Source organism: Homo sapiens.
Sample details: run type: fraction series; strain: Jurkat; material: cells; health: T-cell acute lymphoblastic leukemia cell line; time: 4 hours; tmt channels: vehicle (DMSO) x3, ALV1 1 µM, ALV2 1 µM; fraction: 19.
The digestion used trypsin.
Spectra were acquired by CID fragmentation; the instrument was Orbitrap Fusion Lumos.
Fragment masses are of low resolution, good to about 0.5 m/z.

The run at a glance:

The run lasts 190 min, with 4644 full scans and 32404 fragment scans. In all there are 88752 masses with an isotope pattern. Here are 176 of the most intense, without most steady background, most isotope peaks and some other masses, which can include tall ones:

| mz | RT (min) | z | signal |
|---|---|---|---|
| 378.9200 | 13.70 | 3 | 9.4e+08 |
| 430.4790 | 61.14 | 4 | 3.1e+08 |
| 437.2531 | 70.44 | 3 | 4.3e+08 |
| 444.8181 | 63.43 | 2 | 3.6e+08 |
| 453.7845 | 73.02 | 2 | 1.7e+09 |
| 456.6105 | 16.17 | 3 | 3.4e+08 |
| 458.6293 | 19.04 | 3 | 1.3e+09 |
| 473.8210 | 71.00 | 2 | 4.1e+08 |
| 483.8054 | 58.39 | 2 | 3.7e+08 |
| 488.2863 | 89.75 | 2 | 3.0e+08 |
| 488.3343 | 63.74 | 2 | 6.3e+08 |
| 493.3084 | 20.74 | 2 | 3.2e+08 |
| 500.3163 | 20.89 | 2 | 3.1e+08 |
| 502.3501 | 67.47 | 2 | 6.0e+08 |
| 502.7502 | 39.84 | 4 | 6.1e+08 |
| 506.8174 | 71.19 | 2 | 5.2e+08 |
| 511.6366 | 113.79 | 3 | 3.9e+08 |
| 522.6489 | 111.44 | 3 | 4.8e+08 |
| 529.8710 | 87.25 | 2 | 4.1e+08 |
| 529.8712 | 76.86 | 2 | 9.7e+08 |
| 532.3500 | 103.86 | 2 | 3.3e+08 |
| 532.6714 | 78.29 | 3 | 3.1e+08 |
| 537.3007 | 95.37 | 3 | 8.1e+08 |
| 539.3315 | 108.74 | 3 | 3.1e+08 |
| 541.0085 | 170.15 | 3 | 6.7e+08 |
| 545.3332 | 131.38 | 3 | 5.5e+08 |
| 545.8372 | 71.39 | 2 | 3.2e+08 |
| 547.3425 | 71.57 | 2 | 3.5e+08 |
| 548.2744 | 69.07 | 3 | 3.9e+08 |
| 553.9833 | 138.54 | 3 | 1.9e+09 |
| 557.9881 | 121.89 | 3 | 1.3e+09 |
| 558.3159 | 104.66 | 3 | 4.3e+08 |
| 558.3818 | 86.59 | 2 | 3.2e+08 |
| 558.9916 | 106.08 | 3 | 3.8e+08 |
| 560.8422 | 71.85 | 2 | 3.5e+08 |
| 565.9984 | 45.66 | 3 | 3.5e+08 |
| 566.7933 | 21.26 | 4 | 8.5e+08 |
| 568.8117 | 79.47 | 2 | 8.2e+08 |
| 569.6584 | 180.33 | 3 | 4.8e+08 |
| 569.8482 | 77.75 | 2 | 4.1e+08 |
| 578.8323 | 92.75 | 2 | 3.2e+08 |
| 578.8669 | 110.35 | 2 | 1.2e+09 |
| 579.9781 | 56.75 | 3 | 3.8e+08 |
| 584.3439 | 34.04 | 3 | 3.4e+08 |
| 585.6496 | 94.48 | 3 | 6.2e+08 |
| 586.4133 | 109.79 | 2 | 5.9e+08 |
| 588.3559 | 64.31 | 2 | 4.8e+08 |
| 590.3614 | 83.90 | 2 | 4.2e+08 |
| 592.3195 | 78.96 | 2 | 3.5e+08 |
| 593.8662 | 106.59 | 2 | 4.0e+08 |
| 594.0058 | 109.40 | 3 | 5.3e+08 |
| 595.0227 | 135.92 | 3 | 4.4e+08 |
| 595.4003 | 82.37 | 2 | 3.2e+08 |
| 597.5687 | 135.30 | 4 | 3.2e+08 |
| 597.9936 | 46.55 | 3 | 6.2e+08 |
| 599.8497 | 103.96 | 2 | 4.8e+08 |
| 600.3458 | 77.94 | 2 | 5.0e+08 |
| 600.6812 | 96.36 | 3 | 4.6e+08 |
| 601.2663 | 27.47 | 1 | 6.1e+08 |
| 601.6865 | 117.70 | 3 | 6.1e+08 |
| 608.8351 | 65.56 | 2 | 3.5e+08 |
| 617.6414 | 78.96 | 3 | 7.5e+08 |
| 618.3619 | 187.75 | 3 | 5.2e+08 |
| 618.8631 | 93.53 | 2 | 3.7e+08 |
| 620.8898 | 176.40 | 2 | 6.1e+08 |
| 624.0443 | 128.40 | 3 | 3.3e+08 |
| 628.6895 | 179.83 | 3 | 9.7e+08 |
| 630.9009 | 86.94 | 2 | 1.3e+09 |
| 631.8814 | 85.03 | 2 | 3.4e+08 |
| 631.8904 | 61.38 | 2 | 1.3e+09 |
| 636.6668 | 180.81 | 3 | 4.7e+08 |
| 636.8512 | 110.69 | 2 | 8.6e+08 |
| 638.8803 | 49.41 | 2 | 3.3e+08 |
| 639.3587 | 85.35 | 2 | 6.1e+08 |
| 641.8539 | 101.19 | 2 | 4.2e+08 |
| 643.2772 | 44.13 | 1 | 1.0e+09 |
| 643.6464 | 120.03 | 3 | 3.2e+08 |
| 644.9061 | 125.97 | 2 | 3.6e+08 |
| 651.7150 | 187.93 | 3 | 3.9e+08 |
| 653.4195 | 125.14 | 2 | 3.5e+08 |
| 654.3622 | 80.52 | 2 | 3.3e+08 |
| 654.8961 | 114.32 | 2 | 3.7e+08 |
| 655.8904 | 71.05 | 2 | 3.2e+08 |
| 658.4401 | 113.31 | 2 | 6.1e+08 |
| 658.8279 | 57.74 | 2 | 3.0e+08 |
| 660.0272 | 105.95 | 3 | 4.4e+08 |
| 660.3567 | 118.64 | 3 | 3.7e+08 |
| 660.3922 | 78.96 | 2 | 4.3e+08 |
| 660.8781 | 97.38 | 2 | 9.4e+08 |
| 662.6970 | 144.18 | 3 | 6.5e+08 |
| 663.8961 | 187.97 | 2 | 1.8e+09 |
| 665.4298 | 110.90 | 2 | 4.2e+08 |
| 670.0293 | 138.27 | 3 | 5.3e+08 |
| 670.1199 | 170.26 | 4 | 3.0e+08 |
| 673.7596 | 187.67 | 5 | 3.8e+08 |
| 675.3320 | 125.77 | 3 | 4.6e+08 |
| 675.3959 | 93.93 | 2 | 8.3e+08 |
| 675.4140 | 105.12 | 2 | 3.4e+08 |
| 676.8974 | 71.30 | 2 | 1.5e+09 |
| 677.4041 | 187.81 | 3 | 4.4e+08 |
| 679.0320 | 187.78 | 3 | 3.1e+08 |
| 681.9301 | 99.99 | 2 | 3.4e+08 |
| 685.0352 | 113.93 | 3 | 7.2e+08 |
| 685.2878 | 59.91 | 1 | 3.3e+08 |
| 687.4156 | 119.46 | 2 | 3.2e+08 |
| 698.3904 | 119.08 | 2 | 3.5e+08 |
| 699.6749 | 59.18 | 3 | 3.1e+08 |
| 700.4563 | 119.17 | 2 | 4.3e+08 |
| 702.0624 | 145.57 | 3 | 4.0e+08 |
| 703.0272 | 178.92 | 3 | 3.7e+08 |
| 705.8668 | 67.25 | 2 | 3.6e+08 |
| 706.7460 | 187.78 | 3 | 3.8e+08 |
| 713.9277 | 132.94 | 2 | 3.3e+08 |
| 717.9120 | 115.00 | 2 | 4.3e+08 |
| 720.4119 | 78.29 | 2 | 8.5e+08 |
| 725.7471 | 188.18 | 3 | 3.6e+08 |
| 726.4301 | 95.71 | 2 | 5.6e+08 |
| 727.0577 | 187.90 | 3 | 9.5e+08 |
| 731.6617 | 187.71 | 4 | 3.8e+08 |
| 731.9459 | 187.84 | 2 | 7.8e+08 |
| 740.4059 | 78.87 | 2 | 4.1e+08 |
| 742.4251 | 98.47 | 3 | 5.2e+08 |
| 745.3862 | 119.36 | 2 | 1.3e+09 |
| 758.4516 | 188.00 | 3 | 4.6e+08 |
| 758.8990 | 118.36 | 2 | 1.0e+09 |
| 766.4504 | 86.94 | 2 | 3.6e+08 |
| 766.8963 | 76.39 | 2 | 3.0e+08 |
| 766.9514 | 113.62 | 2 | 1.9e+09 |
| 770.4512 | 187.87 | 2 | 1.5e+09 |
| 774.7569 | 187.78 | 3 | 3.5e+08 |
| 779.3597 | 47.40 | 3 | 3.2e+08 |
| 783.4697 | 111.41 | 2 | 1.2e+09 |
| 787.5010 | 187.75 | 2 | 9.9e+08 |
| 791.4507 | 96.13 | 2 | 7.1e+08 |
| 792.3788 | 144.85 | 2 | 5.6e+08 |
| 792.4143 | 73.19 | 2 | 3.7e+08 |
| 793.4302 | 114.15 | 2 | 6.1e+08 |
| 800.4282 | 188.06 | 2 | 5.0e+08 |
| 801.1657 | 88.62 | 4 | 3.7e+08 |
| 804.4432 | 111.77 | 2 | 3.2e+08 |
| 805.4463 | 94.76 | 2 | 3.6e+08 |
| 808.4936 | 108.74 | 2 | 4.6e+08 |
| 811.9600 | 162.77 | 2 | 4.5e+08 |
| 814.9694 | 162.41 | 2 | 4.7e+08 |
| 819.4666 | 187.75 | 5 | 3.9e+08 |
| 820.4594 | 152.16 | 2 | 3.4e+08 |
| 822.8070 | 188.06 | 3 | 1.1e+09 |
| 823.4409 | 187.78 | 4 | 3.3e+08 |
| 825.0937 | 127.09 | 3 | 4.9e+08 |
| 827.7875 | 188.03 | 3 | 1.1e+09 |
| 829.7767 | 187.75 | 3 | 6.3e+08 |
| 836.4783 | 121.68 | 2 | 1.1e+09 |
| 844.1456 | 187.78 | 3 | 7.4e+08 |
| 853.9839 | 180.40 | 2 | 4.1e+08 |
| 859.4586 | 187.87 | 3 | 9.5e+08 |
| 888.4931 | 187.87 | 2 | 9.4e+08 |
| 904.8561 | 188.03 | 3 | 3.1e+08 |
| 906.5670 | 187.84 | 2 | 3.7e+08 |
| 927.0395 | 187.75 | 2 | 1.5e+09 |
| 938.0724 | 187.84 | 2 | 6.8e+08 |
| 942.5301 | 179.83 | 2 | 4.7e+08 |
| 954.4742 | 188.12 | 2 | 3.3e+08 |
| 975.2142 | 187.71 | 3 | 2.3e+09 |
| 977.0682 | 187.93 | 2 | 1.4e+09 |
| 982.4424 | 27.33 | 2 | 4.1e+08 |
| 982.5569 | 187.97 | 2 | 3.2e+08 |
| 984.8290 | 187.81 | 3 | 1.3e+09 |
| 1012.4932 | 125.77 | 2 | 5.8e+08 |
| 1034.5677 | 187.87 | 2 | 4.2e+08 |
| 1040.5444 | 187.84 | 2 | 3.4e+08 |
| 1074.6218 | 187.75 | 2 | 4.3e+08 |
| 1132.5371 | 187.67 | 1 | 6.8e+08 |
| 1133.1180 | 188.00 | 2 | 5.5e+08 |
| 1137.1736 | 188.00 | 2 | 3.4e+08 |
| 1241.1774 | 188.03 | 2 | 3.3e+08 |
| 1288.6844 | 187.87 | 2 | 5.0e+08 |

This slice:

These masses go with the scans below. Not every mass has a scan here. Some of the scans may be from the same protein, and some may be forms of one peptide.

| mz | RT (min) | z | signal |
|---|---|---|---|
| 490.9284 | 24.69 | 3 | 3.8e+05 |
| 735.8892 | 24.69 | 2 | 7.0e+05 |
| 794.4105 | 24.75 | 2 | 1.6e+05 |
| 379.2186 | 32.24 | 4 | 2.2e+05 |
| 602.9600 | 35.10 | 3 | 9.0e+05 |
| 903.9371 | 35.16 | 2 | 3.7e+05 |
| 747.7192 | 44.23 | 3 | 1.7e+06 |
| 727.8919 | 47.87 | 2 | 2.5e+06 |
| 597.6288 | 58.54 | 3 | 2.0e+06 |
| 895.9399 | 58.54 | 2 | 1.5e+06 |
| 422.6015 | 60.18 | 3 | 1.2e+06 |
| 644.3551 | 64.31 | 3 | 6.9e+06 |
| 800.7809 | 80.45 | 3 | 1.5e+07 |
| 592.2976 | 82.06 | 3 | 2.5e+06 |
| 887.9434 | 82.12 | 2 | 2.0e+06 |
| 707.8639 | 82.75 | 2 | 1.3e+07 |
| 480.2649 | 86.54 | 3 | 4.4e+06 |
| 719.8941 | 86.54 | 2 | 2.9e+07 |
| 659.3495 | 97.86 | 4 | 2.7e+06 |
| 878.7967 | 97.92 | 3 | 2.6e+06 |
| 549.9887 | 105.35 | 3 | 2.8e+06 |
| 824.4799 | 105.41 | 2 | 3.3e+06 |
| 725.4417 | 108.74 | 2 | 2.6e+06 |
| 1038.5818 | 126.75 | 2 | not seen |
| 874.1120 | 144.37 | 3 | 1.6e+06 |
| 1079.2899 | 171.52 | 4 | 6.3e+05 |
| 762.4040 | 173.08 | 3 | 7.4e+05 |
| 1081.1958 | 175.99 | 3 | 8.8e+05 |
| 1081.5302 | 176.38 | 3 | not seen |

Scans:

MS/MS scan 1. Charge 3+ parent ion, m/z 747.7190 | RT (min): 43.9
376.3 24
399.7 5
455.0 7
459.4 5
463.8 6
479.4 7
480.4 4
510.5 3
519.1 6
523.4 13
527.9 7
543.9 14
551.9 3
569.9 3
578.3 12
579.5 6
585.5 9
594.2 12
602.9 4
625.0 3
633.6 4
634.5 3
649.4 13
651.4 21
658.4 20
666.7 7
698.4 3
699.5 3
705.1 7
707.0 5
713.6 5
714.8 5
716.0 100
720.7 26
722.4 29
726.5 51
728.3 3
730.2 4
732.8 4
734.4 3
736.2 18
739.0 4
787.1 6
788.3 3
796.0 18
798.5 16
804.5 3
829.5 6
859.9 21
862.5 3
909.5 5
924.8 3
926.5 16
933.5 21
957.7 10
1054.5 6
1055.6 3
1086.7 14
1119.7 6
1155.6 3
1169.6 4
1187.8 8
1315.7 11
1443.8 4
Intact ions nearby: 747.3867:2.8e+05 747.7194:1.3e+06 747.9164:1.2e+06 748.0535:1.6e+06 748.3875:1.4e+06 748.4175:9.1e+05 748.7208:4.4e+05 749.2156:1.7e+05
Suggested sequence: [TMT6plex]-IHVSYQETQQM[Oxidation]QM[Oxidation]K[TMT6plex]
Probability correct: 0.99
Competing matches: nothing close
Protein: Kinectin (KTN1, Q86UP2)
Matched peaks: y(1) at 376.3; y(5)^2 at 463.8; b(6)^2 at 479.4; y(2) at 523.4; y(6)^2 at 527.9; b(7)^2 at 543.9; y(7)^2 at 578.3; b(8)-H2O^2 at 585.5; b(8)^2 at 594.2; b(9)-H2O^2 or b(4)-NH3 at 649.4; y(3) at 651.4; b(9)^2 at 658.4; y(9)^2 at 707.0; b(10)^2 at 722.4; b(11)^2 at 796.0; y(4) at 798.5; b(5) at 829.5; b(12)^2 at 859.9; y(5)-NH3 at 909.5; y(5) at 926.5; b(13)^2 at 933.5; b(6) at 957.7; y(6) at 1054.5; y(6) M+1 at 1055.6; b(7) at 1086.7; y(7) at 1155.6; b(8)-H2O at 1169.6; b(8) at 1187.8; b(9) at 1315.7; b(10) at 1443.8

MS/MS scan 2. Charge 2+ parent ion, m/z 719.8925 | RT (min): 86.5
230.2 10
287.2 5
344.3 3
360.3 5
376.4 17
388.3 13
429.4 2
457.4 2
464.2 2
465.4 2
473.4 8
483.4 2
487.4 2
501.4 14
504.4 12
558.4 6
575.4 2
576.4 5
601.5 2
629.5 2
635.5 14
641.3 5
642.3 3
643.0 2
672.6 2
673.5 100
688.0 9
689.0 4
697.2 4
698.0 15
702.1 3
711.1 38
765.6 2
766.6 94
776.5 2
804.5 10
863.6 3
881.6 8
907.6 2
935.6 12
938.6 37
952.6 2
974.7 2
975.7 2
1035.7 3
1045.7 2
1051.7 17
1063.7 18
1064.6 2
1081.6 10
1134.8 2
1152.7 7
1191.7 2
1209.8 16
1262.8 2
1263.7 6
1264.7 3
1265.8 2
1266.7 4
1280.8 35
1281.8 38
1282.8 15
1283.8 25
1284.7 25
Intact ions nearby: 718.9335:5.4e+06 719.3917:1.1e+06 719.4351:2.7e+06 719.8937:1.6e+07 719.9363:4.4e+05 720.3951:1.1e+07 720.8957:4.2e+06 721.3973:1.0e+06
Suggested sequence: [TMT6plex]-GTIGDMMQK[TMT6plex]
Probability correct: 0.99
Competing matches: nothing close
Protein: CUE domain-containing protein 2 (CUEDC2, Q9H467)
Matched peaks: b(1) at 287.2; a(2) at 360.3; y(1) at 376.4; b(2) at 388.3; a(3) at 473.4; b(3)-H2O at 483.4; y(2)-NH3 at 487.4; b(3) at 501.4; y(2) at 504.4; b(4) at 558.4; y(3) at 635.5; b(5) at 673.5; parent-H2O^2 at 711.1; y(4) at 766.6; b(6) at 804.5; y(5)-H2O at 863.6; y(5) at 881.6; a(7) at 907.6; b(7) at 935.6; y(6) at 938.6; a(8) at 1035.7; y(7) at 1051.7; b(8) at 1063.7; b(8) M+1 at 1064.6; y(8) at 1152.7

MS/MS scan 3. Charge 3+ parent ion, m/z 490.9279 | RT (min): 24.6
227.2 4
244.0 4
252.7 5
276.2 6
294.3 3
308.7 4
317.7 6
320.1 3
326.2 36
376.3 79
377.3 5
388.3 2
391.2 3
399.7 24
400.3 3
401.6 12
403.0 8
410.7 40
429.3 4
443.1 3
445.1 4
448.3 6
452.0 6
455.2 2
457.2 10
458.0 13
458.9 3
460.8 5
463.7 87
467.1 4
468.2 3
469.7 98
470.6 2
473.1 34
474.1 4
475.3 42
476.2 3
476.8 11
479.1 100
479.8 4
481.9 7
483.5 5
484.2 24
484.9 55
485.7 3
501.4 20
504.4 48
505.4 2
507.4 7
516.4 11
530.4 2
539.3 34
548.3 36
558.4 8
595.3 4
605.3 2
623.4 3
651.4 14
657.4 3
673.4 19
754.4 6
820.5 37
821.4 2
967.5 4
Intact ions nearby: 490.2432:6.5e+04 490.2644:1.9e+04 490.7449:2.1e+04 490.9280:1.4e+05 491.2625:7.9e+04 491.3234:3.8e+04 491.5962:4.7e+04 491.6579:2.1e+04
Relative to scan 2, the neutral mass is about 31.99 Da heavier. Shared peaks include that scan's b(2), b(3), b(4), b(5), y(1) and y(2). Moved by the same mass: that scan's b(7) to 967.5.
Suggested sequence: [TMT6plex]-GTIGDM[Oxidation]M[Oxidation]QK[TMT6plex]
Probability correct: 0.99
Competing matches: nothing close
Protein: CUE domain-containing protein 2 (CUEDC2, Q9H467)
Matched peaks: y(2)^2 at 252.7; y(3)^2 at 326.2; y(1) at 376.3; y(1) M+1 at 377.3; b(2) at 388.3; y(4)^2 at 399.7; b(6)-H2O^2 at 401.6; b(6)^2 at 410.7; y(5)^2 at 457.2; b(7)-H2O^2 at 475.3; y(6)-H2O^2 at 476.8; b(7)^2 at 484.2; b(3) at 501.4; y(2) at 504.4; y(2) M+1 at 505.4; b(8)-H2O^2 at 539.3; b(8)^2 at 548.3; b(4) at 558.4; y(3) at 651.4; b(5) at 673.4; b(6) at 820.5; b(6) M+1 at 821.4; b(7) at 967.5

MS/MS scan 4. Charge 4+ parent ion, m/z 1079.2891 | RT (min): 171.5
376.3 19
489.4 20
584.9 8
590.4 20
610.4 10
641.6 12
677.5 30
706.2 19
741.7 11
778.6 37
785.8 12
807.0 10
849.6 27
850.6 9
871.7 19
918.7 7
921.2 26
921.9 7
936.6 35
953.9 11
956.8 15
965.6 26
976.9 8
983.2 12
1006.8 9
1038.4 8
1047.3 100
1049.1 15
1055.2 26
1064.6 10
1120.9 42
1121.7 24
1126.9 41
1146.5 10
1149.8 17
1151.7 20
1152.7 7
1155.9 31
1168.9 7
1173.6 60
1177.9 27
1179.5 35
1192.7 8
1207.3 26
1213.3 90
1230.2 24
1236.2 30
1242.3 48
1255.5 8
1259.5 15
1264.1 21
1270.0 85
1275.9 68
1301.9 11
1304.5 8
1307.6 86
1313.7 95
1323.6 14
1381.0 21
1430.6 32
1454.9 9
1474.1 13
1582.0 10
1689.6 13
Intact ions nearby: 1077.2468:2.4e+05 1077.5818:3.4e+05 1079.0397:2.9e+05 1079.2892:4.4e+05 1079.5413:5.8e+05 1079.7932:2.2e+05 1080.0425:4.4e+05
Suggested sequence: [TMT6plex]-RQDWSEHEIAMETSPTIIYQDVSSESQSATSTIK[TMT6plex] selected as M+1
Probability correct: 0.90
Competing matches: nothing close
Protein: BRCA2-interacting transcriptional repressor EMSY (EMSY, Q7Z589)
Matched peaks: y(1) at 376.3; y(2) at 489.4; b(7)^2 at 584.9; y(3) at 590.4; y(4) at 677.5; b(9)^2 at 706.2; b(10)^2 at 741.7; y(5) at 778.6; b(18)^3 at 785.8; b(11)^2 at 807.0; y(6) at 849.6; y(6) M+1 at 850.6; b(12)^2 at 871.7; y(7)-H2O at 918.7; b(21)^3 at 921.2; b(13)^2 at 921.9; y(7) at 936.6; b(22)^3 at 953.9; b(14)^2 at 965.6; b(23)^3 at 983.2; b(25)^3 at 1055.2; y(8) at 1064.6; b(17)^2 at 1120.9; b(27)^3 at 1126.9; y(9) at 1151.7; y(9) M+1 at 1152.7; b(28)^3 at 1155.9; b(18)^2 at 1177.9; b(29)^3 at 1179.5; y(20)^2 at 1192.7; b(30)^3 at 1213.3; y(21)^2 at 1236.2; b(31)^3 at 1242.3; b(19)^2 at 1259.5; b(32)^3 at 1275.9; b(33)^3 at 1313.7; b(20)^2 at 1323.6; b(21)^2 at 1381.0; b(22)^2 at 1430.6; y(12) at 1454.9; b(23)^2 at 1474.1; b(25)^2 at 1582.0; b(27)^2 at 1689.6

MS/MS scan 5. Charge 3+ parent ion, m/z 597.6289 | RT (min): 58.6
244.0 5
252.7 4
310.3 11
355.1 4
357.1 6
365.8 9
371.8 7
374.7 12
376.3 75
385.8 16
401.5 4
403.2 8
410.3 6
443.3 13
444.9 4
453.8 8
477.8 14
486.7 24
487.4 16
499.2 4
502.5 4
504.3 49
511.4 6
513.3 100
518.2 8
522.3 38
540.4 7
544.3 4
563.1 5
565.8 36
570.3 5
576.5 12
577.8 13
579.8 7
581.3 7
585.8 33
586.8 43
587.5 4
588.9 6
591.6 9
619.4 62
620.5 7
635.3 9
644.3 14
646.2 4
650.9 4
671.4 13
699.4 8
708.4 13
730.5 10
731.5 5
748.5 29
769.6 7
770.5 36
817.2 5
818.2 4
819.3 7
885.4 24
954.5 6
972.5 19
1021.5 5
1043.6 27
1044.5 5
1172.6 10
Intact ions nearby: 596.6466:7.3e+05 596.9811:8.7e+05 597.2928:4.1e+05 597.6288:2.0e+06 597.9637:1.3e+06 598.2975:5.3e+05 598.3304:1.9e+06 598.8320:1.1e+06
Suggested sequence: [TMT6plex]-YM[Oxidation]MVDSAEDQK[TMT6plex]
Probability correct: 0.90
Competing matches: [TMT6plex]-YMM[Oxidation]VDSAEDQK[TMT6plex] (prob. 0.10)
Protein: CUE domain-containing protein 2 (CUEDC2, Q9H467)
Matched peaks, taking the likeliest candidate: y(2)^2 at 252.7; y(3)^2 at 310.3; y(4)^2 at 374.7; y(1) at 376.3; b(4)^2 at 385.8; y(5)^2 at 410.3; b(5)^2 at 443.3; y(6)-H2O^2 at 444.9; y(6)^2 at 453.8; b(6)-H2O^2 at 477.8; b(6)^2 at 486.7; y(2) at 504.3; y(7)^2 at 511.4; b(7)-H2O^2 at 513.3; b(7)^2 or b(2)-H2O at 522.3; b(2) at 540.4; b(8)-H2O^2 at 577.8; b(8)^2 at 586.8; parent-H2O^3 at 591.6; y(3) at 619.4; y(3) M+1 at 620.5; b(9)-H2O^2 at 635.3; b(9)^2 at 644.3; b(3) at 671.4; b(10)-H2O^2 at 699.4; b(10)^2 at 708.4; y(4)-H2O at 730.5; y(4) at 748.5; b(4) at 770.5; b(5) at 885.4; b(6)-H2O at 954.5; b(6) at 972.5; y(7) at 1021.5; b(7) at 1043.6; b(7) M+1 at 1044.5; b(8) at 1172.6

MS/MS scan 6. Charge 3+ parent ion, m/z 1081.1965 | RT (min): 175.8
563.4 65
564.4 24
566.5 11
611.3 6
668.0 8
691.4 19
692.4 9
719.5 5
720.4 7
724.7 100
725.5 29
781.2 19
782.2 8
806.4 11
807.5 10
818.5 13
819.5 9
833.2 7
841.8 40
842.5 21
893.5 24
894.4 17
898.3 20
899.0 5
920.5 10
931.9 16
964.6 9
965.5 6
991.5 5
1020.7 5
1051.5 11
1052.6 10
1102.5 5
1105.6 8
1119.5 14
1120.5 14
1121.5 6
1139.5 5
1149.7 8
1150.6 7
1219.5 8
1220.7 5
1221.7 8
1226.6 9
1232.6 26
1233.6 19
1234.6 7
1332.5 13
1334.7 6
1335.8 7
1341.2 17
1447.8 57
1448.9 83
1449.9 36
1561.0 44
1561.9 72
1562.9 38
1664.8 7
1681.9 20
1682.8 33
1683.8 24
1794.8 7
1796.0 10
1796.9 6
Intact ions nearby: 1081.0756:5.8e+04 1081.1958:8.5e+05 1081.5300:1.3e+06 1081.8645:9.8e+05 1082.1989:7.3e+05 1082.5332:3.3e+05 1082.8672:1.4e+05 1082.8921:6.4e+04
Suggested sequence: [TMT6plex]-DFLNVTTEANILPEETSSSASDQPYQR
Probability correct: 0.99
Competing matches: nothing close
Protein: Zinc finger protein 264 (ZNF264, O43296)
Matched peaks: y(4) at 563.4; y(4) M+1 at 564.4; b(10)^2 at 668.0; y(5) at 691.4; y(5) M+1 at 692.4; b(4) at 719.5; b(11)^2 at 724.7; b(12)^2 at 781.2; y(6) at 806.4; b(5) at 818.5; y(15)^2 at 841.8; y(7) at 893.5; y(7) M+1 at 894.4; y(16)^2 at 898.3; y(8) at 964.6; y(8) M+1 at 965.5; b(7) at 1020.7; y(9) at 1051.5; y(20)-H2O^2 at 1102.5; b(19)^2 at 1139.5; b(8) at 1149.7; b(9) at 1220.7; b(10) at 1334.7; b(11) at 1447.8; b(12) at 1561.0; y(15)-NH3 at 1664.8; y(15) at 1681.9; y(16) at 1794.8

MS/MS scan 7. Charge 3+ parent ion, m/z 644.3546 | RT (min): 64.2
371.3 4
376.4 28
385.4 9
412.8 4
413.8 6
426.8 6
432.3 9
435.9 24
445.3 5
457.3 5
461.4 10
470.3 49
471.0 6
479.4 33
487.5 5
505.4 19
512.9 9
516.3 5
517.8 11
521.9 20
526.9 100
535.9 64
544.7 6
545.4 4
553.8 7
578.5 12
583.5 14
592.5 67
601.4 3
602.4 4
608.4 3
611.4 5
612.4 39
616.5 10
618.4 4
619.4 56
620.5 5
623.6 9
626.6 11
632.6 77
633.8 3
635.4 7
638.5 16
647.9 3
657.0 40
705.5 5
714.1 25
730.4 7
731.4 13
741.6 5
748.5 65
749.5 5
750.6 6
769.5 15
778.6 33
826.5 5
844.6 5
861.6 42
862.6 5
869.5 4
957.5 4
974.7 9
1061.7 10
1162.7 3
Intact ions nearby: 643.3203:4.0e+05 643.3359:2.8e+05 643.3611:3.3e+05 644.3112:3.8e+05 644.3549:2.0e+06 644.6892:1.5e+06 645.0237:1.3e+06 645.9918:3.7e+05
Suggested sequence: [TMT6plex]-SDLSHTSLLENEK[TMT6plex]
Probability correct: 0.99
Competing matches: nothing close
Protein: Centrosomal protein of 192 kDa (CEP192, Q8TEP8)
Matched peaks: y(1) at 376.4; b(5)^2 at 385.4; b(6)-H2O^2 at 426.8; b(2) at 432.3; b(6)^2 at 435.9; b(7)-H2O^2 at 470.3; b(7)^2 at 479.4; y(2) at 505.4; b(8)-H2O^2 at 526.9; b(8)^2 at 535.9; b(3) at 545.4; b(9)-H2O^2 at 583.5; b(9)^2 at 592.5; y(3)-H2O at 601.4; y(3)-NH3 at 602.4; y(3) at 619.4; y(3) M+1 at 620.5; parent-H2O^3 at 638.5; b(10)-H2O^2 at 647.9; b(10)^2 at 657.0; b(11)^2 at 714.1; y(4)-H2O at 730.4; y(4)-NH3 at 731.4; y(4) at 748.5; y(4) M+1 at 749.5; y(11)^2 at 750.6; b(5) at 769.5; b(12)^2 at 778.6; y(5)-NH3 at 844.6; y(5) at 861.6; y(5) M+1 at 862.6; b(7) at 957.5; y(6) at 974.7; y(7) at 1061.7; y(8) at 1162.7

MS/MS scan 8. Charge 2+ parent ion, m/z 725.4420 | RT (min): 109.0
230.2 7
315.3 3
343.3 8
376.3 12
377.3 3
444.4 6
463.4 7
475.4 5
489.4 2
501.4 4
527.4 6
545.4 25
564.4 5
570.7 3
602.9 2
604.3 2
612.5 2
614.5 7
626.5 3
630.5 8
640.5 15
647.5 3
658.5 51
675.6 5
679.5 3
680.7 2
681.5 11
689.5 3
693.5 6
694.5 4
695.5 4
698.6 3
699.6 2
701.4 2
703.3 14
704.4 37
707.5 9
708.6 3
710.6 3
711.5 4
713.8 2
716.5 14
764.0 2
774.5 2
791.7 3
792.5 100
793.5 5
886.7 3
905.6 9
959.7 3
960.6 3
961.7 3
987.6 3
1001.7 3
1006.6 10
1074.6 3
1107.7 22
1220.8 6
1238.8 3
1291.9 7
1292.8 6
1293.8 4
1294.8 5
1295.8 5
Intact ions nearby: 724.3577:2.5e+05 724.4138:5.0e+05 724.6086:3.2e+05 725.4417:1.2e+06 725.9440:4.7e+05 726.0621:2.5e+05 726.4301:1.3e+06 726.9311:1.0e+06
Suggested sequence: [TMT6plex]-ITTIPMTSK[TMT6plex]
Probability correct: 0.99
Competing matches: nothing close
Protein: BRCA2-interacting transcriptional repressor EMSY (EMSY, Q7Z589)
Matched peaks: a(1) at 315.3; b(1) at 343.3; y(1) at 376.3; y(1) M+1 at 377.3; b(2) at 444.4; y(2) at 463.4; b(3)-H2O at 527.4; b(3) at 545.4; y(3) at 564.4; b(4)-H2O at 640.5; b(4) at 658.5; y(4) at 695.5; parent-H2O^2 at 716.5; y(5)-H2O at 774.5; y(5) at 792.5; y(5) M+1 at 793.5; b(6) at 886.7; y(6) at 905.6; b(7) at 987.6; y(7) at 1006.6; b(8) at 1074.6; y(8) at 1107.7

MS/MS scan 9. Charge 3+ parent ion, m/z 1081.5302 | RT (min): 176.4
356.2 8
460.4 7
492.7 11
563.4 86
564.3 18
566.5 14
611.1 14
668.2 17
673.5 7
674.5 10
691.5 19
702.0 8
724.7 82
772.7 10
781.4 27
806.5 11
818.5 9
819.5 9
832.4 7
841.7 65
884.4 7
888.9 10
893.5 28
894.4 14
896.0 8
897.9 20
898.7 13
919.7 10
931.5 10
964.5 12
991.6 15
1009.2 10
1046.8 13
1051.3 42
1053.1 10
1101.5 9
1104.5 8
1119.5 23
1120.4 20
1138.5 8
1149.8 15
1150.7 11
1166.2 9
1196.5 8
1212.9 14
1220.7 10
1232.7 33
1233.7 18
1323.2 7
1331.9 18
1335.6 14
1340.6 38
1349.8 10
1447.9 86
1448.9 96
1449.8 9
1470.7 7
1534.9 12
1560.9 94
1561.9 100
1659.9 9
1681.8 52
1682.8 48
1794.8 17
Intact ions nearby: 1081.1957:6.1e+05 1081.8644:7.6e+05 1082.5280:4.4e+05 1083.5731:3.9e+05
Compared with scan 6, this peptide measures about 1.00 Da heavier. The peaks in common include that scan's y(6), y(7), y(8), y(9), y(15), y(15)^2, y(16) and y(16)^2.
Suggested sequence: [TMT6plex]-DFLNVTTEAN[Deamidated]ILPEETSSSASDQPYQR
Probability correct: 0.60
Competing matches: [TMT6plex]-DFLNVTTEANILPEETSSSASDQPYQR selected as M+1 (prob. 0.15); [TMT6plex]-DFLN[Deamidated]VTTEANILPEETSSSASDQPYQR (prob. 0.15)
Protein: Zinc finger protein 264 (ZNF264, O43296)
Matched peaks, taking the likeliest candidate: b(6)^2 at 460.4; y(4) at 563.4; y(4) M+1 at 564.3; b(9)^2 at 611.1; y(5)-H2O at 673.5; y(5)-NH3 at 674.5; y(5) at 691.5; y(6) at 806.5; b(5) at 818.5; y(15)-H2O^2 at 832.4; y(15)^2 at 841.7; y(16)-H2O^2 at 888.9; y(7) at 893.5; y(7) M+1 at 894.4; y(16)^2 at 897.9; b(6) at 919.7; y(8) at 964.5; y(9) at 1051.3; b(17)^2 at 1053.1; y(10) at 1138.5; b(8) at 1149.8; b(8) M+1 at 1150.7; b(9) at 1220.7; b(23)-H2O^2 at 1331.9; b(10) at 1335.6; b(23)^2 at 1340.6; b(11) at 1448.9; b(25)^2 at 1470.7; b(26)^2 at 1534.9; b(12) at 1561.9; y(15) at 1681.8; y(15) M+1 at 1682.8; y(16) at 1794.8

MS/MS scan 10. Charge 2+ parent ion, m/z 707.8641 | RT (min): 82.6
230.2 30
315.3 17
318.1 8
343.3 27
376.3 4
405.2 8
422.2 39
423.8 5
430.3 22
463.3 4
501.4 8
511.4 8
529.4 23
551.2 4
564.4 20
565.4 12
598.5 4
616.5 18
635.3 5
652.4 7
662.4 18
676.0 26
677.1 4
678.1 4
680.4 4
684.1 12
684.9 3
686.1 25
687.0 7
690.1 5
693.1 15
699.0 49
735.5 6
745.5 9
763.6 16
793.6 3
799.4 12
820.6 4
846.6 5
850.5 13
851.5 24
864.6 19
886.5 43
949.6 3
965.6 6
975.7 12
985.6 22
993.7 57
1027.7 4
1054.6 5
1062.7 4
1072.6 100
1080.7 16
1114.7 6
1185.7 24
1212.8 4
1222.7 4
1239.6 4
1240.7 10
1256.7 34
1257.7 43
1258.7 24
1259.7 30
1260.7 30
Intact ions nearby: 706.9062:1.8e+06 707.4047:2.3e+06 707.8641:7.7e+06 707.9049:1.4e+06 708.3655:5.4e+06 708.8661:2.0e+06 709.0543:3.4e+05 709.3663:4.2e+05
Suggested sequence: [TMT6plex]-ISVSFTESC[Carbamidomethyl]R
Probability correct: 0.99
Competing matches: nothing close
Protein: Microprocessor complex subunit DGCR8 (DGCR8, Q8WYQ5)
Matched peaks: a(1) at 315.3; b(1) at 343.3; y(3)-NH3 at 405.2; y(3) at 422.2; b(2) at 430.3; a(3) at 501.4; b(3)-H2O at 511.4; b(3) at 529.4; y(4) at 551.2; b(4)-H2O at 598.5; b(4) at 616.5; y(5)-NH3 at 635.3; y(5) at 652.4; parent-H2O^2 at 699.0; a(5) at 735.5; b(5)-H2O at 745.5; b(5) at 763.6; y(6) at 799.4; b(6)-H2O at 846.6; b(6) at 864.6; y(7) at 886.5; a(7) at 965.6; b(7)-H2O at 975.7; y(8) at 985.6; b(7) at 993.7; y(9)-H2O at 1054.6; b(8)-H2O at 1062.7; y(9) at 1072.6; b(8) at 1080.7; a(9) at 1212.8; b(9)-H2O at 1222.7; b(9) at 1240.7

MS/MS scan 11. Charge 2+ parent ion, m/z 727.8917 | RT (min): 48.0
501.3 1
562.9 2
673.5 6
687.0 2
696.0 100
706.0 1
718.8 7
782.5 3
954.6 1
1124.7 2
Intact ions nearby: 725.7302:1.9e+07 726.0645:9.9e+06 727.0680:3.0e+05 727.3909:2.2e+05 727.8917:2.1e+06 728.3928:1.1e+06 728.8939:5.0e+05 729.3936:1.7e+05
Suggested sequence: [TMT6plex]-GTIGDMM[Oxidation]QK[TMT6plex]
Probability correct: 0.50
Competing matches: [TMT6plex]-GTIGDM[Oxidation]MQK[TMT6plex] (prob. 0.40)
Protein: CUE domain-containing protein 2 (CUEDC2, Q9H467)
Matched peaks, taking the likeliest candidate: b(3) at 501.3; b(5) at 673.5; parent-H2O^2 at 718.8; y(4) at 782.5; y(6) at 954.6

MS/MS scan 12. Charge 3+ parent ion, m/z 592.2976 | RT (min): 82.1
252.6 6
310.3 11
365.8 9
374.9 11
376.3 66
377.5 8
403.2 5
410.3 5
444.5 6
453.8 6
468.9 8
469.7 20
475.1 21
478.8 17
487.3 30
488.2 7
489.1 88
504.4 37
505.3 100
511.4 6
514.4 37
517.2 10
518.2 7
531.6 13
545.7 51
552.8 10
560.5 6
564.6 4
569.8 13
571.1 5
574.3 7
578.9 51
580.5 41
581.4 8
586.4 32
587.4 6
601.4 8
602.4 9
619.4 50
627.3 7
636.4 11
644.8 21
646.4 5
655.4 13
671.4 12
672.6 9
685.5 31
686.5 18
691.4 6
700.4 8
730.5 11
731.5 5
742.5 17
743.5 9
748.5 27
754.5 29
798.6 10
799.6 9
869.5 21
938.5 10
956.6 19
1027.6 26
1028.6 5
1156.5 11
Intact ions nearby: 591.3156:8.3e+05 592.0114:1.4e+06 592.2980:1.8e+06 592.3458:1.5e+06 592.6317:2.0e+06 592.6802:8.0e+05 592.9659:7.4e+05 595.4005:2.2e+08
Compared with scan 5, the neutral mass is about 15.99 Da lighter. Shared peaks include scan 5's y(2), y(3), y(3)^2, y(4), y(4)^2, y(5)^2, y(6)^2 and y(7)^2. Moved by the same mass, divided by the ion's charge: scan 5's b(3) to 655.4, b(4) to 754.5, b(5) to 869.5, b(6) to 956.6, b(6)^2 to 478.8.
Suggested sequence: [TMT6plex]-YMMVDSAEDQK[TMT6plex]
Probability correct: 0.99
Competing matches: nothing close
Protein: CUE domain-containing protein 2 (CUEDC2, Q9H467)
Matched peaks: y(3)^2 at 310.3; y(4)^2 at 374.9; y(1) at 376.3; y(5)^2 at 410.3; y(6)^2 at 453.8; b(6)^2 at 478.8; y(2) at 504.4; b(7)-H2O^2 at 505.3; y(7)^2 at 511.4; b(7)^2 at 514.4; b(8)^2 at 578.9; parent-H2O^3 at 586.4; y(3)-H2O at 601.4; y(3)-NH3 at 602.4; y(3) at 619.4; b(9)^2 at 636.4; b(3) at 655.4; b(10)-H2O^2 at 691.4; b(10)^2 at 700.4; y(4)-H2O at 730.5; y(4) at 748.5; b(4) at 754.5; b(5) at 869.5; b(6)-H2O at 938.5; b(6) at 956.6; b(7) at 1027.6; b(7) M+1 at 1028.6; b(8) at 1156.5

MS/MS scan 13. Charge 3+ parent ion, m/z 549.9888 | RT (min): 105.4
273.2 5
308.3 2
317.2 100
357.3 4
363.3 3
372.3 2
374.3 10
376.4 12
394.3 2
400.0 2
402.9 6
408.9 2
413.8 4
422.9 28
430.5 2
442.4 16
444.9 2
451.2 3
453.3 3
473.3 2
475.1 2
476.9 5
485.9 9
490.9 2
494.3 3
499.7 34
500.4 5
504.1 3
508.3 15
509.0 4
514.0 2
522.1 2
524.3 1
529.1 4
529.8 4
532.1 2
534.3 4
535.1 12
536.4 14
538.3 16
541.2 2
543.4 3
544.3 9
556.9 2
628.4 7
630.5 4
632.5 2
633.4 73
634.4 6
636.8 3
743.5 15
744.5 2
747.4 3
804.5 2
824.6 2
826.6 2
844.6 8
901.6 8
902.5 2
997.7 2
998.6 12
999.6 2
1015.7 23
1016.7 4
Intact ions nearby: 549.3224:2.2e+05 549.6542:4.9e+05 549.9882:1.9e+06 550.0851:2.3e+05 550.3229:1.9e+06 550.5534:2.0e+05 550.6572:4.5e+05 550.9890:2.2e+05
Suggested sequence: [TMT6plex]-TVLSLTGNPC[Carbamidomethyl]K[TMT6plex]
Probability correct: 0.99
Competing matches: nothing close
Protein: E3 ubiquitin-protein ligase UBR4 (UBR4, Q5T4S7)
Matched peaks: y(3)^2 at 317.2; b(5)-H2O^2 at 363.3; y(4)^2 at 374.3; y(1) at 376.4; y(5)^2 at 402.9; b(6)-H2O^2 at 413.8; b(6)^2 at 422.9; b(7)-H2O^2 at 442.4; y(6)^2 at 453.3; b(8)-H2O^2 at 499.7; b(8)^2 at 508.3; y(2) at 536.4; b(3) at 543.4; b(4) at 630.5; y(3) at 633.4; y(3) M+1 at 634.4; b(5) at 743.5; b(5) M+1 at 744.5; y(4) at 747.4; y(5) at 804.5; b(6)-H2O at 826.6; b(6) at 844.6; b(7) at 901.6; b(7) M+1 at 902.5; b(8)-NH3 at 998.6; b(8)-NH3 M+1 at 999.6; b(8) at 1015.7; b(8) M+1 at 1016.7

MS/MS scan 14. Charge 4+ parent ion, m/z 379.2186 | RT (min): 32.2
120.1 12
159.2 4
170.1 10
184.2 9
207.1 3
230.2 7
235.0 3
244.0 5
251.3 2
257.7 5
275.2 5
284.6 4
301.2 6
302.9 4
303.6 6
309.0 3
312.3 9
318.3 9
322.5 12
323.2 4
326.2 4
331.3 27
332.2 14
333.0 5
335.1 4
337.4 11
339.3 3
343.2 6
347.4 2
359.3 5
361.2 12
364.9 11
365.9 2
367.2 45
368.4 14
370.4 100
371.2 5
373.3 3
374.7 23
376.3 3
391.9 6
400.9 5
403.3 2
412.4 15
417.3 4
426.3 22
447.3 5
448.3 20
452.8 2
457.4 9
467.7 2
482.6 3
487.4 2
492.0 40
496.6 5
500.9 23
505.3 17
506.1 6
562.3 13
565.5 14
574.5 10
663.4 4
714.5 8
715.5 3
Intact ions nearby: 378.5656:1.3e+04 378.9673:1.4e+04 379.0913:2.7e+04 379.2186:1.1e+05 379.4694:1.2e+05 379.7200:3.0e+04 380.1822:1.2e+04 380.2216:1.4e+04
Suggested sequence: [TMT6plex]-HFSIHTGEK[TMT6plex]
Probability correct: 0.99
Competing matches: nothing close
Protein: Zinc finger protein 264 (ZNF264, O43296) (or a close relative)
Matched peaks: imm. F at 120.1; b(1)^2 at 184.2; b(6)^3 at 318.3; b(7)^3 at 337.4; a(1) at 339.3; b(1) at 367.2; b(1) M+1 at 368.4; y(1) at 376.3; y(5)^2 at 400.9; b(5)^2 at 426.3; y(6)-H2O^2 at 448.3; y(6)^2 at 457.4; y(7)-H2O^2 at 492.0; y(7)^2 at 500.9; y(2) at 505.3; y(3) at 562.3; y(8)-H2O^2 at 565.5; y(8)^2 at 574.5; y(4) at 663.4; b(4) at 714.5; b(4) M+1 at 715.5

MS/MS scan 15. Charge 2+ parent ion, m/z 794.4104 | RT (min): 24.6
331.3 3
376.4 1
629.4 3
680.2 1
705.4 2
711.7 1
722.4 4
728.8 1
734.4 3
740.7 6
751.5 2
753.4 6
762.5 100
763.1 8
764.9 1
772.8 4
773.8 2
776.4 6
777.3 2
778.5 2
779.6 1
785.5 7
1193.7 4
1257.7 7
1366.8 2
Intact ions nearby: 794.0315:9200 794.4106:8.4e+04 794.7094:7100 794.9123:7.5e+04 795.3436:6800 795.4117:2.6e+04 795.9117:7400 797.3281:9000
Suggested sequence: [TMT6plex]-TPSSGMSSTM[Oxidation]K[TMT6plex]
Probability correct: 0.70
Competing matches: [TMT6plex]-TPSSGM[Oxidation]SSTMK[TMT6plex] (prob. 0.20)
Protein: E3 ubiquitin-protein ligase UBR4 (UBR4, Q5T4S7)
Matched peaks, taking the likeliest candidate: b(1) at 331.3; y(1) at 376.4; y(10)^2 at 629.4; a(6) at 762.5; parent-H2O^2 at 785.5; y(10) at 1257.7

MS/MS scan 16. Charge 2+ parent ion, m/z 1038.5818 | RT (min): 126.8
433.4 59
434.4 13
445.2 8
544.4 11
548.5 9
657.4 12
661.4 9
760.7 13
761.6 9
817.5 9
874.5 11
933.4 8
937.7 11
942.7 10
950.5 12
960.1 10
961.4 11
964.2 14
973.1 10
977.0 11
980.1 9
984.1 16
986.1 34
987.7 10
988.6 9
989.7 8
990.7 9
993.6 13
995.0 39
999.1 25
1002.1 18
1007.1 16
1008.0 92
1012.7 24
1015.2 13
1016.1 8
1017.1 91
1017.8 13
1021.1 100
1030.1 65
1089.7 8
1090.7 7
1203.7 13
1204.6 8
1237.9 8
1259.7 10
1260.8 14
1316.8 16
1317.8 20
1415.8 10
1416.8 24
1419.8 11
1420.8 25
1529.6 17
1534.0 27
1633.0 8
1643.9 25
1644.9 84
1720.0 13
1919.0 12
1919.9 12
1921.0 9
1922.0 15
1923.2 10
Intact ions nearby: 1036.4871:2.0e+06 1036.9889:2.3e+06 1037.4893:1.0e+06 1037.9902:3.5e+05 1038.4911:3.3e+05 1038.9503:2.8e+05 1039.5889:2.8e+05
Suggested sequence: [TMT6plex]-QSVLC[Carbamidomethyl]GSQNIVLN[Deamidated]GK[TMT6plex]
Probability correct: 0.99
Competing matches: nothing close
Protein: Dynactin subunit 5 (DCTN5, Q9BTE1)
Matched peaks: y(2) at 433.4; y(2) M+1 at 434.4; b(2) at 445.2; b(3) at 544.4; y(3) at 548.5; b(4) at 657.4; y(4) at 661.4; y(5) at 760.7; b(5) at 817.5; b(6) at 874.5; b(7) at 961.4; y(7) at 987.7; b(8) at 1089.7; b(9) at 1203.7; b(9) M+1 at 1204.6; y(10) at 1259.7; b(10) at 1316.8; b(11) at 1415.8; y(11) at 1419.8; b(13) at 1643.9

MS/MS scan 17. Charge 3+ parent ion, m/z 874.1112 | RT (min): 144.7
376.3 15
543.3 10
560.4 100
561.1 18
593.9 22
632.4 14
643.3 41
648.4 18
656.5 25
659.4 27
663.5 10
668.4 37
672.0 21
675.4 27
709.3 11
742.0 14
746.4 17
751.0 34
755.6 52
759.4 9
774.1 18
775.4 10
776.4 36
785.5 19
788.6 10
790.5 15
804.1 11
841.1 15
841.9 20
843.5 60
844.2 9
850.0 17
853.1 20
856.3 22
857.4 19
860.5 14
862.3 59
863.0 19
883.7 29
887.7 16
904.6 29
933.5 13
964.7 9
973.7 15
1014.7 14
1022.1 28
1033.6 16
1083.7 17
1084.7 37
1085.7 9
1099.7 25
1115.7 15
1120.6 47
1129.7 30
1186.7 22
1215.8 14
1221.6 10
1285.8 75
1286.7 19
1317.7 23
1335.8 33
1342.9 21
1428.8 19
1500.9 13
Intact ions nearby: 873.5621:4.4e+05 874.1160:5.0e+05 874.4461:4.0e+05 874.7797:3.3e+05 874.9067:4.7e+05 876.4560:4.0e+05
Suggested sequence: [TMT6plex]-AELLVQMDGVGGTSENDDPSK[TMT6plex]
Probability correct: 0.99
Competing matches: nothing close
Protein: Katanin p60 ATPase-containing subunit A1 (KATNA1, O75449)
Matched peaks: y(1) at 376.3; b(3) at 543.3; y(3) at 560.4; b(10)^2 at 643.3; b(4) at 656.5; y(11)-H2O^2 at 659.4; y(11)^2 at 668.4; b(11)^2 at 672.0; y(4) at 675.4; b(13)-H2O^2 at 742.0; y(13)^2 at 746.4; b(13)^2 at 751.0; b(5) at 755.6; b(14)-H2O^2 at 785.5; y(5) at 790.5; y(14)^2 at 804.1; b(15)-H2O^2 at 850.0; b(6) at 883.7; y(6) at 904.6; y(16)^2 at 933.5; b(17)-H2O^2 at 964.7; b(17)^2 at 973.7; b(7) at 1014.7; b(18)-H2O^2 at 1022.1; y(7) at 1033.6; y(8) at 1120.6; b(8) at 1129.7; b(9) at 1186.7; y(9) at 1221.6; b(10) at 1285.8; b(10) M+1 at 1286.7; y(11)-H2O at 1317.7; y(11) at 1335.8; b(11) at 1342.9; b(13) at 1500.9

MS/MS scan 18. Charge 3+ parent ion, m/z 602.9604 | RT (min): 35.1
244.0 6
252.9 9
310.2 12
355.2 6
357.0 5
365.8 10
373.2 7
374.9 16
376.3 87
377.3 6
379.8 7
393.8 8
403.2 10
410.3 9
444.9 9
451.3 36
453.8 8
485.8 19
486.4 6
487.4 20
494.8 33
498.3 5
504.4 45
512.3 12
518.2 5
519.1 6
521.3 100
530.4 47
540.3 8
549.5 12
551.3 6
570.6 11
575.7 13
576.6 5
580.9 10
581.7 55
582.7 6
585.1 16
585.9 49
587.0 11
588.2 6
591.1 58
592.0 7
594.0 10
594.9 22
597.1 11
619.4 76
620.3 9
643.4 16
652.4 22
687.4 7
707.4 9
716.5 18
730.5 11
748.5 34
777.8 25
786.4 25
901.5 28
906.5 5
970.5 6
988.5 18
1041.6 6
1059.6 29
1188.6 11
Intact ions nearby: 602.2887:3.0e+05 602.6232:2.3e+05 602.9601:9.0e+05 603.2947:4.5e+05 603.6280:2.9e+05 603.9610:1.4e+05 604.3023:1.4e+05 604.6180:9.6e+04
Compared with scan 5, the neutral mass is about 15.99 Da heavier. The peaks in common include that scan's y(2), y(2)^2, y(3), y(3)^2, y(4), y(4)^2, y(5)^2 and y(6)^2. Moved by the same mass, divided by the ion's charge: that scan's b(3) to 687.4, b(4) to 786.4, b(4)^2 to 393.8, b(5) to 901.5, b(5)^2 to 451.3.
Suggested sequence: [TMT6plex]-YM[Oxidation]M[Oxidation]VDSAEDQK[TMT6plex]
Probability correct: 0.99
Competing matches: nothing close
Protein: CUE domain-containing protein 2 (CUEDC2, Q9H467)
Matched peaks: y(2)^2 at 252.9; y(3)^2 at 310.2; y(4)^2 at 374.9; y(1) at 376.3; y(1) M+1 at 377.3; b(4)^2 at 393.8; y(5)^2 at 410.3; y(6)-H2O^2 at 444.9; b(5)^2 at 451.3; y(6)^2 at 453.8; b(6)-H2O^2 at 485.8; y(2)-NH3 at 487.4; b(6)^2 at 494.8; y(2) at 504.4; a(2) at 512.3; b(7)-H2O^2 at 521.3; b(7)^2 at 530.4; b(2) at 540.3; b(8)-H2O^2 at 585.9; b(8)^2 at 594.9; parent-H2O^3 at 597.1; y(3) at 619.4; y(3) M+1 at 620.3; b(9)-H2O^2 at 643.4; b(9)^2 at 652.4; b(3) at 687.4; b(10)-H2O^2 at 707.4; b(10)^2 at 716.5; y(4)-H2O at 730.5; y(4) at 748.5; b(4) at 786.4; b(5) at 901.5; y(6) at 906.5; b(6)-H2O at 970.5; b(6) at 988.5; b(7)-H2O at 1041.6; b(7) at 1059.6; b(8) at 1188.6

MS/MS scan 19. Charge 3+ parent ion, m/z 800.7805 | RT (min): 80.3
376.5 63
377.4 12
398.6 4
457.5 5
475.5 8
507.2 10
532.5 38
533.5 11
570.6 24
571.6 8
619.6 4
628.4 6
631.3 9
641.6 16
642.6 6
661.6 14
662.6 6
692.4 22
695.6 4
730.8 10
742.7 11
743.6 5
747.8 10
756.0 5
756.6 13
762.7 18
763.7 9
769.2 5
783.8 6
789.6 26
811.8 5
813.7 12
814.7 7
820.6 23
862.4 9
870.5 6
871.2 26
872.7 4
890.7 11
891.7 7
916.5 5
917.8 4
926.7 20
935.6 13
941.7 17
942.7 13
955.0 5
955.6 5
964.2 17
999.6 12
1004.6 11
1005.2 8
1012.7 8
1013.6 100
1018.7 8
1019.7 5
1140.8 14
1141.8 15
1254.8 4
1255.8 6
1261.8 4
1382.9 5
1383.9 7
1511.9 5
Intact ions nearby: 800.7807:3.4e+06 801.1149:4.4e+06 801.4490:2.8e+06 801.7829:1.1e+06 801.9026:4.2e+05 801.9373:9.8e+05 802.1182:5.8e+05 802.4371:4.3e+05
Suggested sequence: [TMT6plex]-NLIATAQAQNQQQTEGVK[TMT6plex]
Probability correct: 0.99
Competing matches: nothing close
Protein: STAGA complex 65 subunit gamma (SUPT7L, O94864)
Matched peaks: y(1) at 376.5; y(1) M+1 at 377.4; y(2) at 475.5; b(8)^2 at 507.2; y(3) at 532.5; y(3) M+1 at 533.5; b(3) at 570.6; b(3) M+1 at 571.6; y(9)^2 at 631.3; b(4) at 641.6; b(4) M+1 at 642.6; y(4) at 661.6; y(4) M+1 at 662.6; b(11)^2 at 692.4; y(11)^2 at 730.8; b(5) at 742.7; b(5) M+1 at 743.6; b(12)^2 at 756.0; y(5) at 762.7; y(5) M+1 at 763.7; b(6) at 813.7; b(6) M+1 at 814.7; y(6)-H2O at 872.7; y(6) at 890.7; y(6) M+1 at 891.7; b(7) at 941.7; b(8) at 1012.7; y(7) at 1018.7; y(7) M+1 at 1019.7; b(9) at 1140.8; b(10) at 1254.8; b(11) at 1382.9

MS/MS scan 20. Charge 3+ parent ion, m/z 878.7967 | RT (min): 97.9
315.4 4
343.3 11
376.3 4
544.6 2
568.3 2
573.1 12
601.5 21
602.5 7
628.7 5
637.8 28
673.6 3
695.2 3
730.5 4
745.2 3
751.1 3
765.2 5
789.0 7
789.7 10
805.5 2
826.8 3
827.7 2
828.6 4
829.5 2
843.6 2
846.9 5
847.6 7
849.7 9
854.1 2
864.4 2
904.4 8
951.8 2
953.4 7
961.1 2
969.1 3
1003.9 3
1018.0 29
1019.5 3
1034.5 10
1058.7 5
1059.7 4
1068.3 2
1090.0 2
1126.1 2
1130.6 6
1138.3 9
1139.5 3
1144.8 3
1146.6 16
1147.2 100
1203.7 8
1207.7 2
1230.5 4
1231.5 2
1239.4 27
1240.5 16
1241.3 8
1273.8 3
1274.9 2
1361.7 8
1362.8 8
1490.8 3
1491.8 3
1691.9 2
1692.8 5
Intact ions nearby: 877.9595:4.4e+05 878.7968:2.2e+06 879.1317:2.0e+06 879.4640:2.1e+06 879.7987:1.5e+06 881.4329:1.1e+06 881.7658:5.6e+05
Suggested sequence: [TMT6plex]-LPQMETEGMDEGK[TMT6plex]EPQK[TMT6plex]
Probability correct: 0.99
Competing matches: nothing close
Protein: E3 ubiquitin-protein ligase UBR4 (UBR4, Q5T4S7)
Matched peaks: a(1) at 315.4; b(1) at 343.3; y(1) at 376.3; y(5)^2 at 544.6; b(3) at 568.3; y(6)^2 at 573.1; y(3) at 601.5; y(3) M+1 at 602.5; y(7)^2 at 637.8; y(8)^2 at 695.2; y(4) at 730.5; y(10)^2 at 789.0; b(5) at 828.6; b(5) M+1 at 829.5; y(12)^2 at 904.4; y(14)^2 at 1034.5; b(7) at 1058.7; b(7) M+1 at 1059.7; y(6) at 1144.8; y(16)^2 at 1146.6; y(7) at 1273.8; y(7) M+1 at 1274.9; b(10) at 1361.7; b(10) M+1 at 1362.8; b(11) at 1490.8; b(11) M+1 at 1491.8

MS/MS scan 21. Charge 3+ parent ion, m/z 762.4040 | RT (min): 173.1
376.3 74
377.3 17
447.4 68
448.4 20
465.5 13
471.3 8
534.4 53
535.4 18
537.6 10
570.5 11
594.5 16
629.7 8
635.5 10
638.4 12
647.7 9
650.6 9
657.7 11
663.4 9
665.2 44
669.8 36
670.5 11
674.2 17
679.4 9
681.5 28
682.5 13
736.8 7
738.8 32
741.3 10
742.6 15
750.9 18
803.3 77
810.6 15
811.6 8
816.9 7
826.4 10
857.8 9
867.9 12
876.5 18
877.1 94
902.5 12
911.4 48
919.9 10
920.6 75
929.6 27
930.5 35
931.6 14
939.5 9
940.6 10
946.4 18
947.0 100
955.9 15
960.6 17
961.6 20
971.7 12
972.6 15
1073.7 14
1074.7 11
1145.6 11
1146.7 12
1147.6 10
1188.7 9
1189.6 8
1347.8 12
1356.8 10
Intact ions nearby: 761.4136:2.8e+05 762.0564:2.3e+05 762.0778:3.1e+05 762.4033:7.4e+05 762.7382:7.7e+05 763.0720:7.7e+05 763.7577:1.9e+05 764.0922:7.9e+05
Suggested sequence: [TMT6plex]-QISSSDILDSAEEFSAK[TMT6plex]
Probability correct: 0.99
Competing matches: nothing close
Protein: Centrosomal protein of 192 kDa (CEP192, Q8TEP8)
Matched peaks: y(1) at 376.3; y(1) M+1 at 377.3; y(2) at 447.4; y(2) M+1 at 448.4; b(2) at 471.3; y(3) at 534.4; y(3) M+1 at 535.4; b(8)^2 at 537.6; b(10)-H2O^2 at 629.7; b(10)^2 at 638.4; y(10)^2 or y(4)-H2O at 663.4; b(11)-H2O^2 at 665.2; b(11)^2 at 674.2; y(4) at 681.5; y(4) M+1 at 682.5; b(12)^2 at 738.8; b(13)^2 at 803.3; y(5) at 810.6; y(5) M+1 at 811.6; b(14)^2 at 876.5; y(6) at 939.5; b(7) at 960.6; b(8) at 1073.7; b(8) M+1 at 1074.7; b(9) at 1188.7

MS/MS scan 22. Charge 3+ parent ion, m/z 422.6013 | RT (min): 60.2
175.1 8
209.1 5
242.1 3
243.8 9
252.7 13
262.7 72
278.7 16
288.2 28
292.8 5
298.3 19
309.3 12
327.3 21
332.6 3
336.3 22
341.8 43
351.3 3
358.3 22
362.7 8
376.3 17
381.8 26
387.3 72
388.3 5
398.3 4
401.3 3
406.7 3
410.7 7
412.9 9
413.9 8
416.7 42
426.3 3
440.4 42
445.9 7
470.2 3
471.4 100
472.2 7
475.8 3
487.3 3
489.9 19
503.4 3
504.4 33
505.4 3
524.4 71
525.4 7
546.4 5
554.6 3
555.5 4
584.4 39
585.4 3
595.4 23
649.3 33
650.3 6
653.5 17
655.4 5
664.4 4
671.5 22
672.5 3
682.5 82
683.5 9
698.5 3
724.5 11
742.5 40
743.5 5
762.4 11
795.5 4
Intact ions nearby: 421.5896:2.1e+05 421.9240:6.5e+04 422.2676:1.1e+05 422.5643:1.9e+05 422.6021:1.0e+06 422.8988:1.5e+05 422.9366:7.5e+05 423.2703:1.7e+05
Suggested sequence: [TMT6plex]-QLISAHVLR
Probability correct: 0.99
Competing matches: nothing close
Protein: E3 ubiquitin-protein ligase UBR4 (UBR4, Q5T4S7)
Matched peaks: y(1) at 175.1; y(4)^2 at 262.7; y(2) at 288.2; y(5)^2 at 298.3; b(4)-H2O^2 at 327.3; b(4)^2 at 336.3; y(6)^2 at 341.8; b(1) at 358.3; y(3) at 387.3; y(3) M+1 at 388.3; y(7)^2 at 398.3; parent-H2O^3 at 416.7; b(6)^2 at 440.4; b(2) at 471.4; b(2) M+1 at 472.2; b(7)^2 at 489.9; y(4) at 524.4; y(4) M+1 at 525.4; b(8)^2 at 546.4; b(3) at 584.4; b(3) M+1 at 585.4; y(5) at 595.4; b(4)-H2O at 653.5; y(6)-H2O at 664.4; b(4) at 671.5; b(4) M+1 at 672.5; y(6) at 682.5; y(6) M+1 at 683.5; b(5)-H2O at 724.5; b(5) at 742.5; b(5) M+1 at 743.5; y(7) at 795.5

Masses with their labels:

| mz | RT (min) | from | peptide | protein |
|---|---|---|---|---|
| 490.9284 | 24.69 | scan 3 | [TMT6plex]-GTIGDM[Oxidation]M[Oxidation]QK[TMT6plex] | CUEDC2 |
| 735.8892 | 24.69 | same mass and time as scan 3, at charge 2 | [TMT6plex]-GTIGDM[Oxidation]M[Oxidation]QK[TMT6plex] | CUEDC2 |
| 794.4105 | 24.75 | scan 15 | [TMT6plex]-TPSSGMSSTM[Oxidation]K[TMT6plex] (site uncertain) | UBR4 |
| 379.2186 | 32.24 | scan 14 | [TMT6plex]-HFSIHTGEK[TMT6plex] | ZNF264 (or a close relative) |
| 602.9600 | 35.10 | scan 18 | [TMT6plex]-YM[Oxidation]M[Oxidation]VDSAEDQK[TMT6plex] | CUEDC2 |
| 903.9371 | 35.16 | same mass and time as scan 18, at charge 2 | [TMT6plex]-YM[Oxidation]M[Oxidation]VDSAEDQK[TMT6plex] | CUEDC2 |
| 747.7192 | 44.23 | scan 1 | [TMT6plex]-IHVSYQETQQM[Oxidation]QM[Oxidation]K[TMT6plex] | KTN1 |
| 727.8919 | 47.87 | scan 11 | [TMT6plex]-GTIGDMM[Oxidation]QK[TMT6plex] (site uncertain) | CUEDC2 |
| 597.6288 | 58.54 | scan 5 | [TMT6plex]-YM[Oxidation]MVDSAEDQK[TMT6plex] (site uncertain) | CUEDC2 |
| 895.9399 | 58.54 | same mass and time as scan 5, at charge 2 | [TMT6plex]-YM[Oxidation]MVDSAEDQK[TMT6plex] (site uncertain) | CUEDC2 |
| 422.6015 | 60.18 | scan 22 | [TMT6plex]-QLISAHVLR | UBR4 |
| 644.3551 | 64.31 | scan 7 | [TMT6plex]-SDLSHTSLLENEK[TMT6plex] | CEP192 |
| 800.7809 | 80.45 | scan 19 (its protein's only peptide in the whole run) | [TMT6plex]-NLIATAQAQNQQQTEGVK[TMT6plex] | SUPT7L (rests on one peptide) |
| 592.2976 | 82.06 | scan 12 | [TMT6plex]-YMMVDSAEDQK[TMT6plex] | CUEDC2 |
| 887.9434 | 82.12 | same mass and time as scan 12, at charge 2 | [TMT6plex]-YMMVDSAEDQK[TMT6plex] | CUEDC2 |
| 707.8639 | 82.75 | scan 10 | [TMT6plex]-ISVSFTESC[Carbamidomethyl]R | DGCR8 |
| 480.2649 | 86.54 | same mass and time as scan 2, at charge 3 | [TMT6plex]-GTIGDMMQK[TMT6plex] | CUEDC2 |
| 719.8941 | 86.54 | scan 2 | [TMT6plex]-GTIGDMMQK[TMT6plex] | CUEDC2 |
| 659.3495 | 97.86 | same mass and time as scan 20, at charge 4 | [TMT6plex]-LPQMETEGMDEGK[TMT6plex]EPQK[TMT6plex] | UBR4 |
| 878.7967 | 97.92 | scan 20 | [TMT6plex]-LPQMETEGMDEGK[TMT6plex]EPQK[TMT6plex] | UBR4 |
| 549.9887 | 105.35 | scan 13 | [TMT6plex]-TVLSLTGNPC[Carbamidomethyl]K[TMT6plex] | UBR4 |
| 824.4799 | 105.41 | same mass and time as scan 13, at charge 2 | [TMT6plex]-TVLSLTGNPC[Carbamidomethyl]K[TMT6plex] | UBR4 |
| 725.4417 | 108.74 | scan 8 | [TMT6plex]-ITTIPMTSK[TMT6plex] | EMSY |
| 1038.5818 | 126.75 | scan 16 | [TMT6plex]-QSVLC[Carbamidomethyl]GSQNIVLN[Deamidated]GK[TMT6plex] | DCTN5 |
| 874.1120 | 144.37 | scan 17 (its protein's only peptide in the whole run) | [TMT6plex]-AELLVQMDGVGGTSENDDPSK[TMT6plex] | KATNA1 (rests on one peptide) |
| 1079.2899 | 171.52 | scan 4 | [TMT6plex]-RQDWSEHEIAMETSPTIIYQDVSSESQSATSTIK[TMT6plex] selected as M+1 | EMSY |
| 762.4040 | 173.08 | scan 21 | [TMT6plex]-QISSSDILDSAEEFSAK[TMT6plex] | CEP192 |
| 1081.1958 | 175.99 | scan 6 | [TMT6plex]-DFLNVTTEANILPEETSSSASDQPYQR | ZNF264 |
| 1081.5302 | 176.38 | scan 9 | [TMT6plex]-DFLNVTTEAN[Deamidated]ILPEETSSSASDQPYQR (uncertain) | ZNF264 |

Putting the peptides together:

- Scans 2, 3, 5, 11, 12 and 18: 2 peptides of CUE domain-containing protein 2 (CUEDC2, Q9H467). These scans cover residues 74-82 and 220-230 of its 287 residues.
- Scans 4 and 8: 2 peptides of BRCA2-interacting transcriptional repressor EMSY (EMSY, Q7Z589). These scans cover residues 567-575 and 744-777 of its 1322 residues.
- Scans 6, 9 and 14: 2 peptides of Zinc finger protein 264 (ZNF264, O43296). These scans cover residues 473-481 and 593-619 of its 627 residues. 1 of the peptides could also come from a close relative.
- Scans 7 and 21: 2 peptides of Centrosomal protein of 192 kDa (CEP192, Q8TEP8). These scans cover residues 190-202 and 1603-1619 of its 2537 residues.
- Scans 13, 15, 20 and 22: 4 peptides of E3 ubiquitin-protein ligase UBR4 (UBR4, Q5T4S7). These scans cover residues 1731-1741, 1887-1895, 1953-1963 and 2596-2612 of its 5183 residues.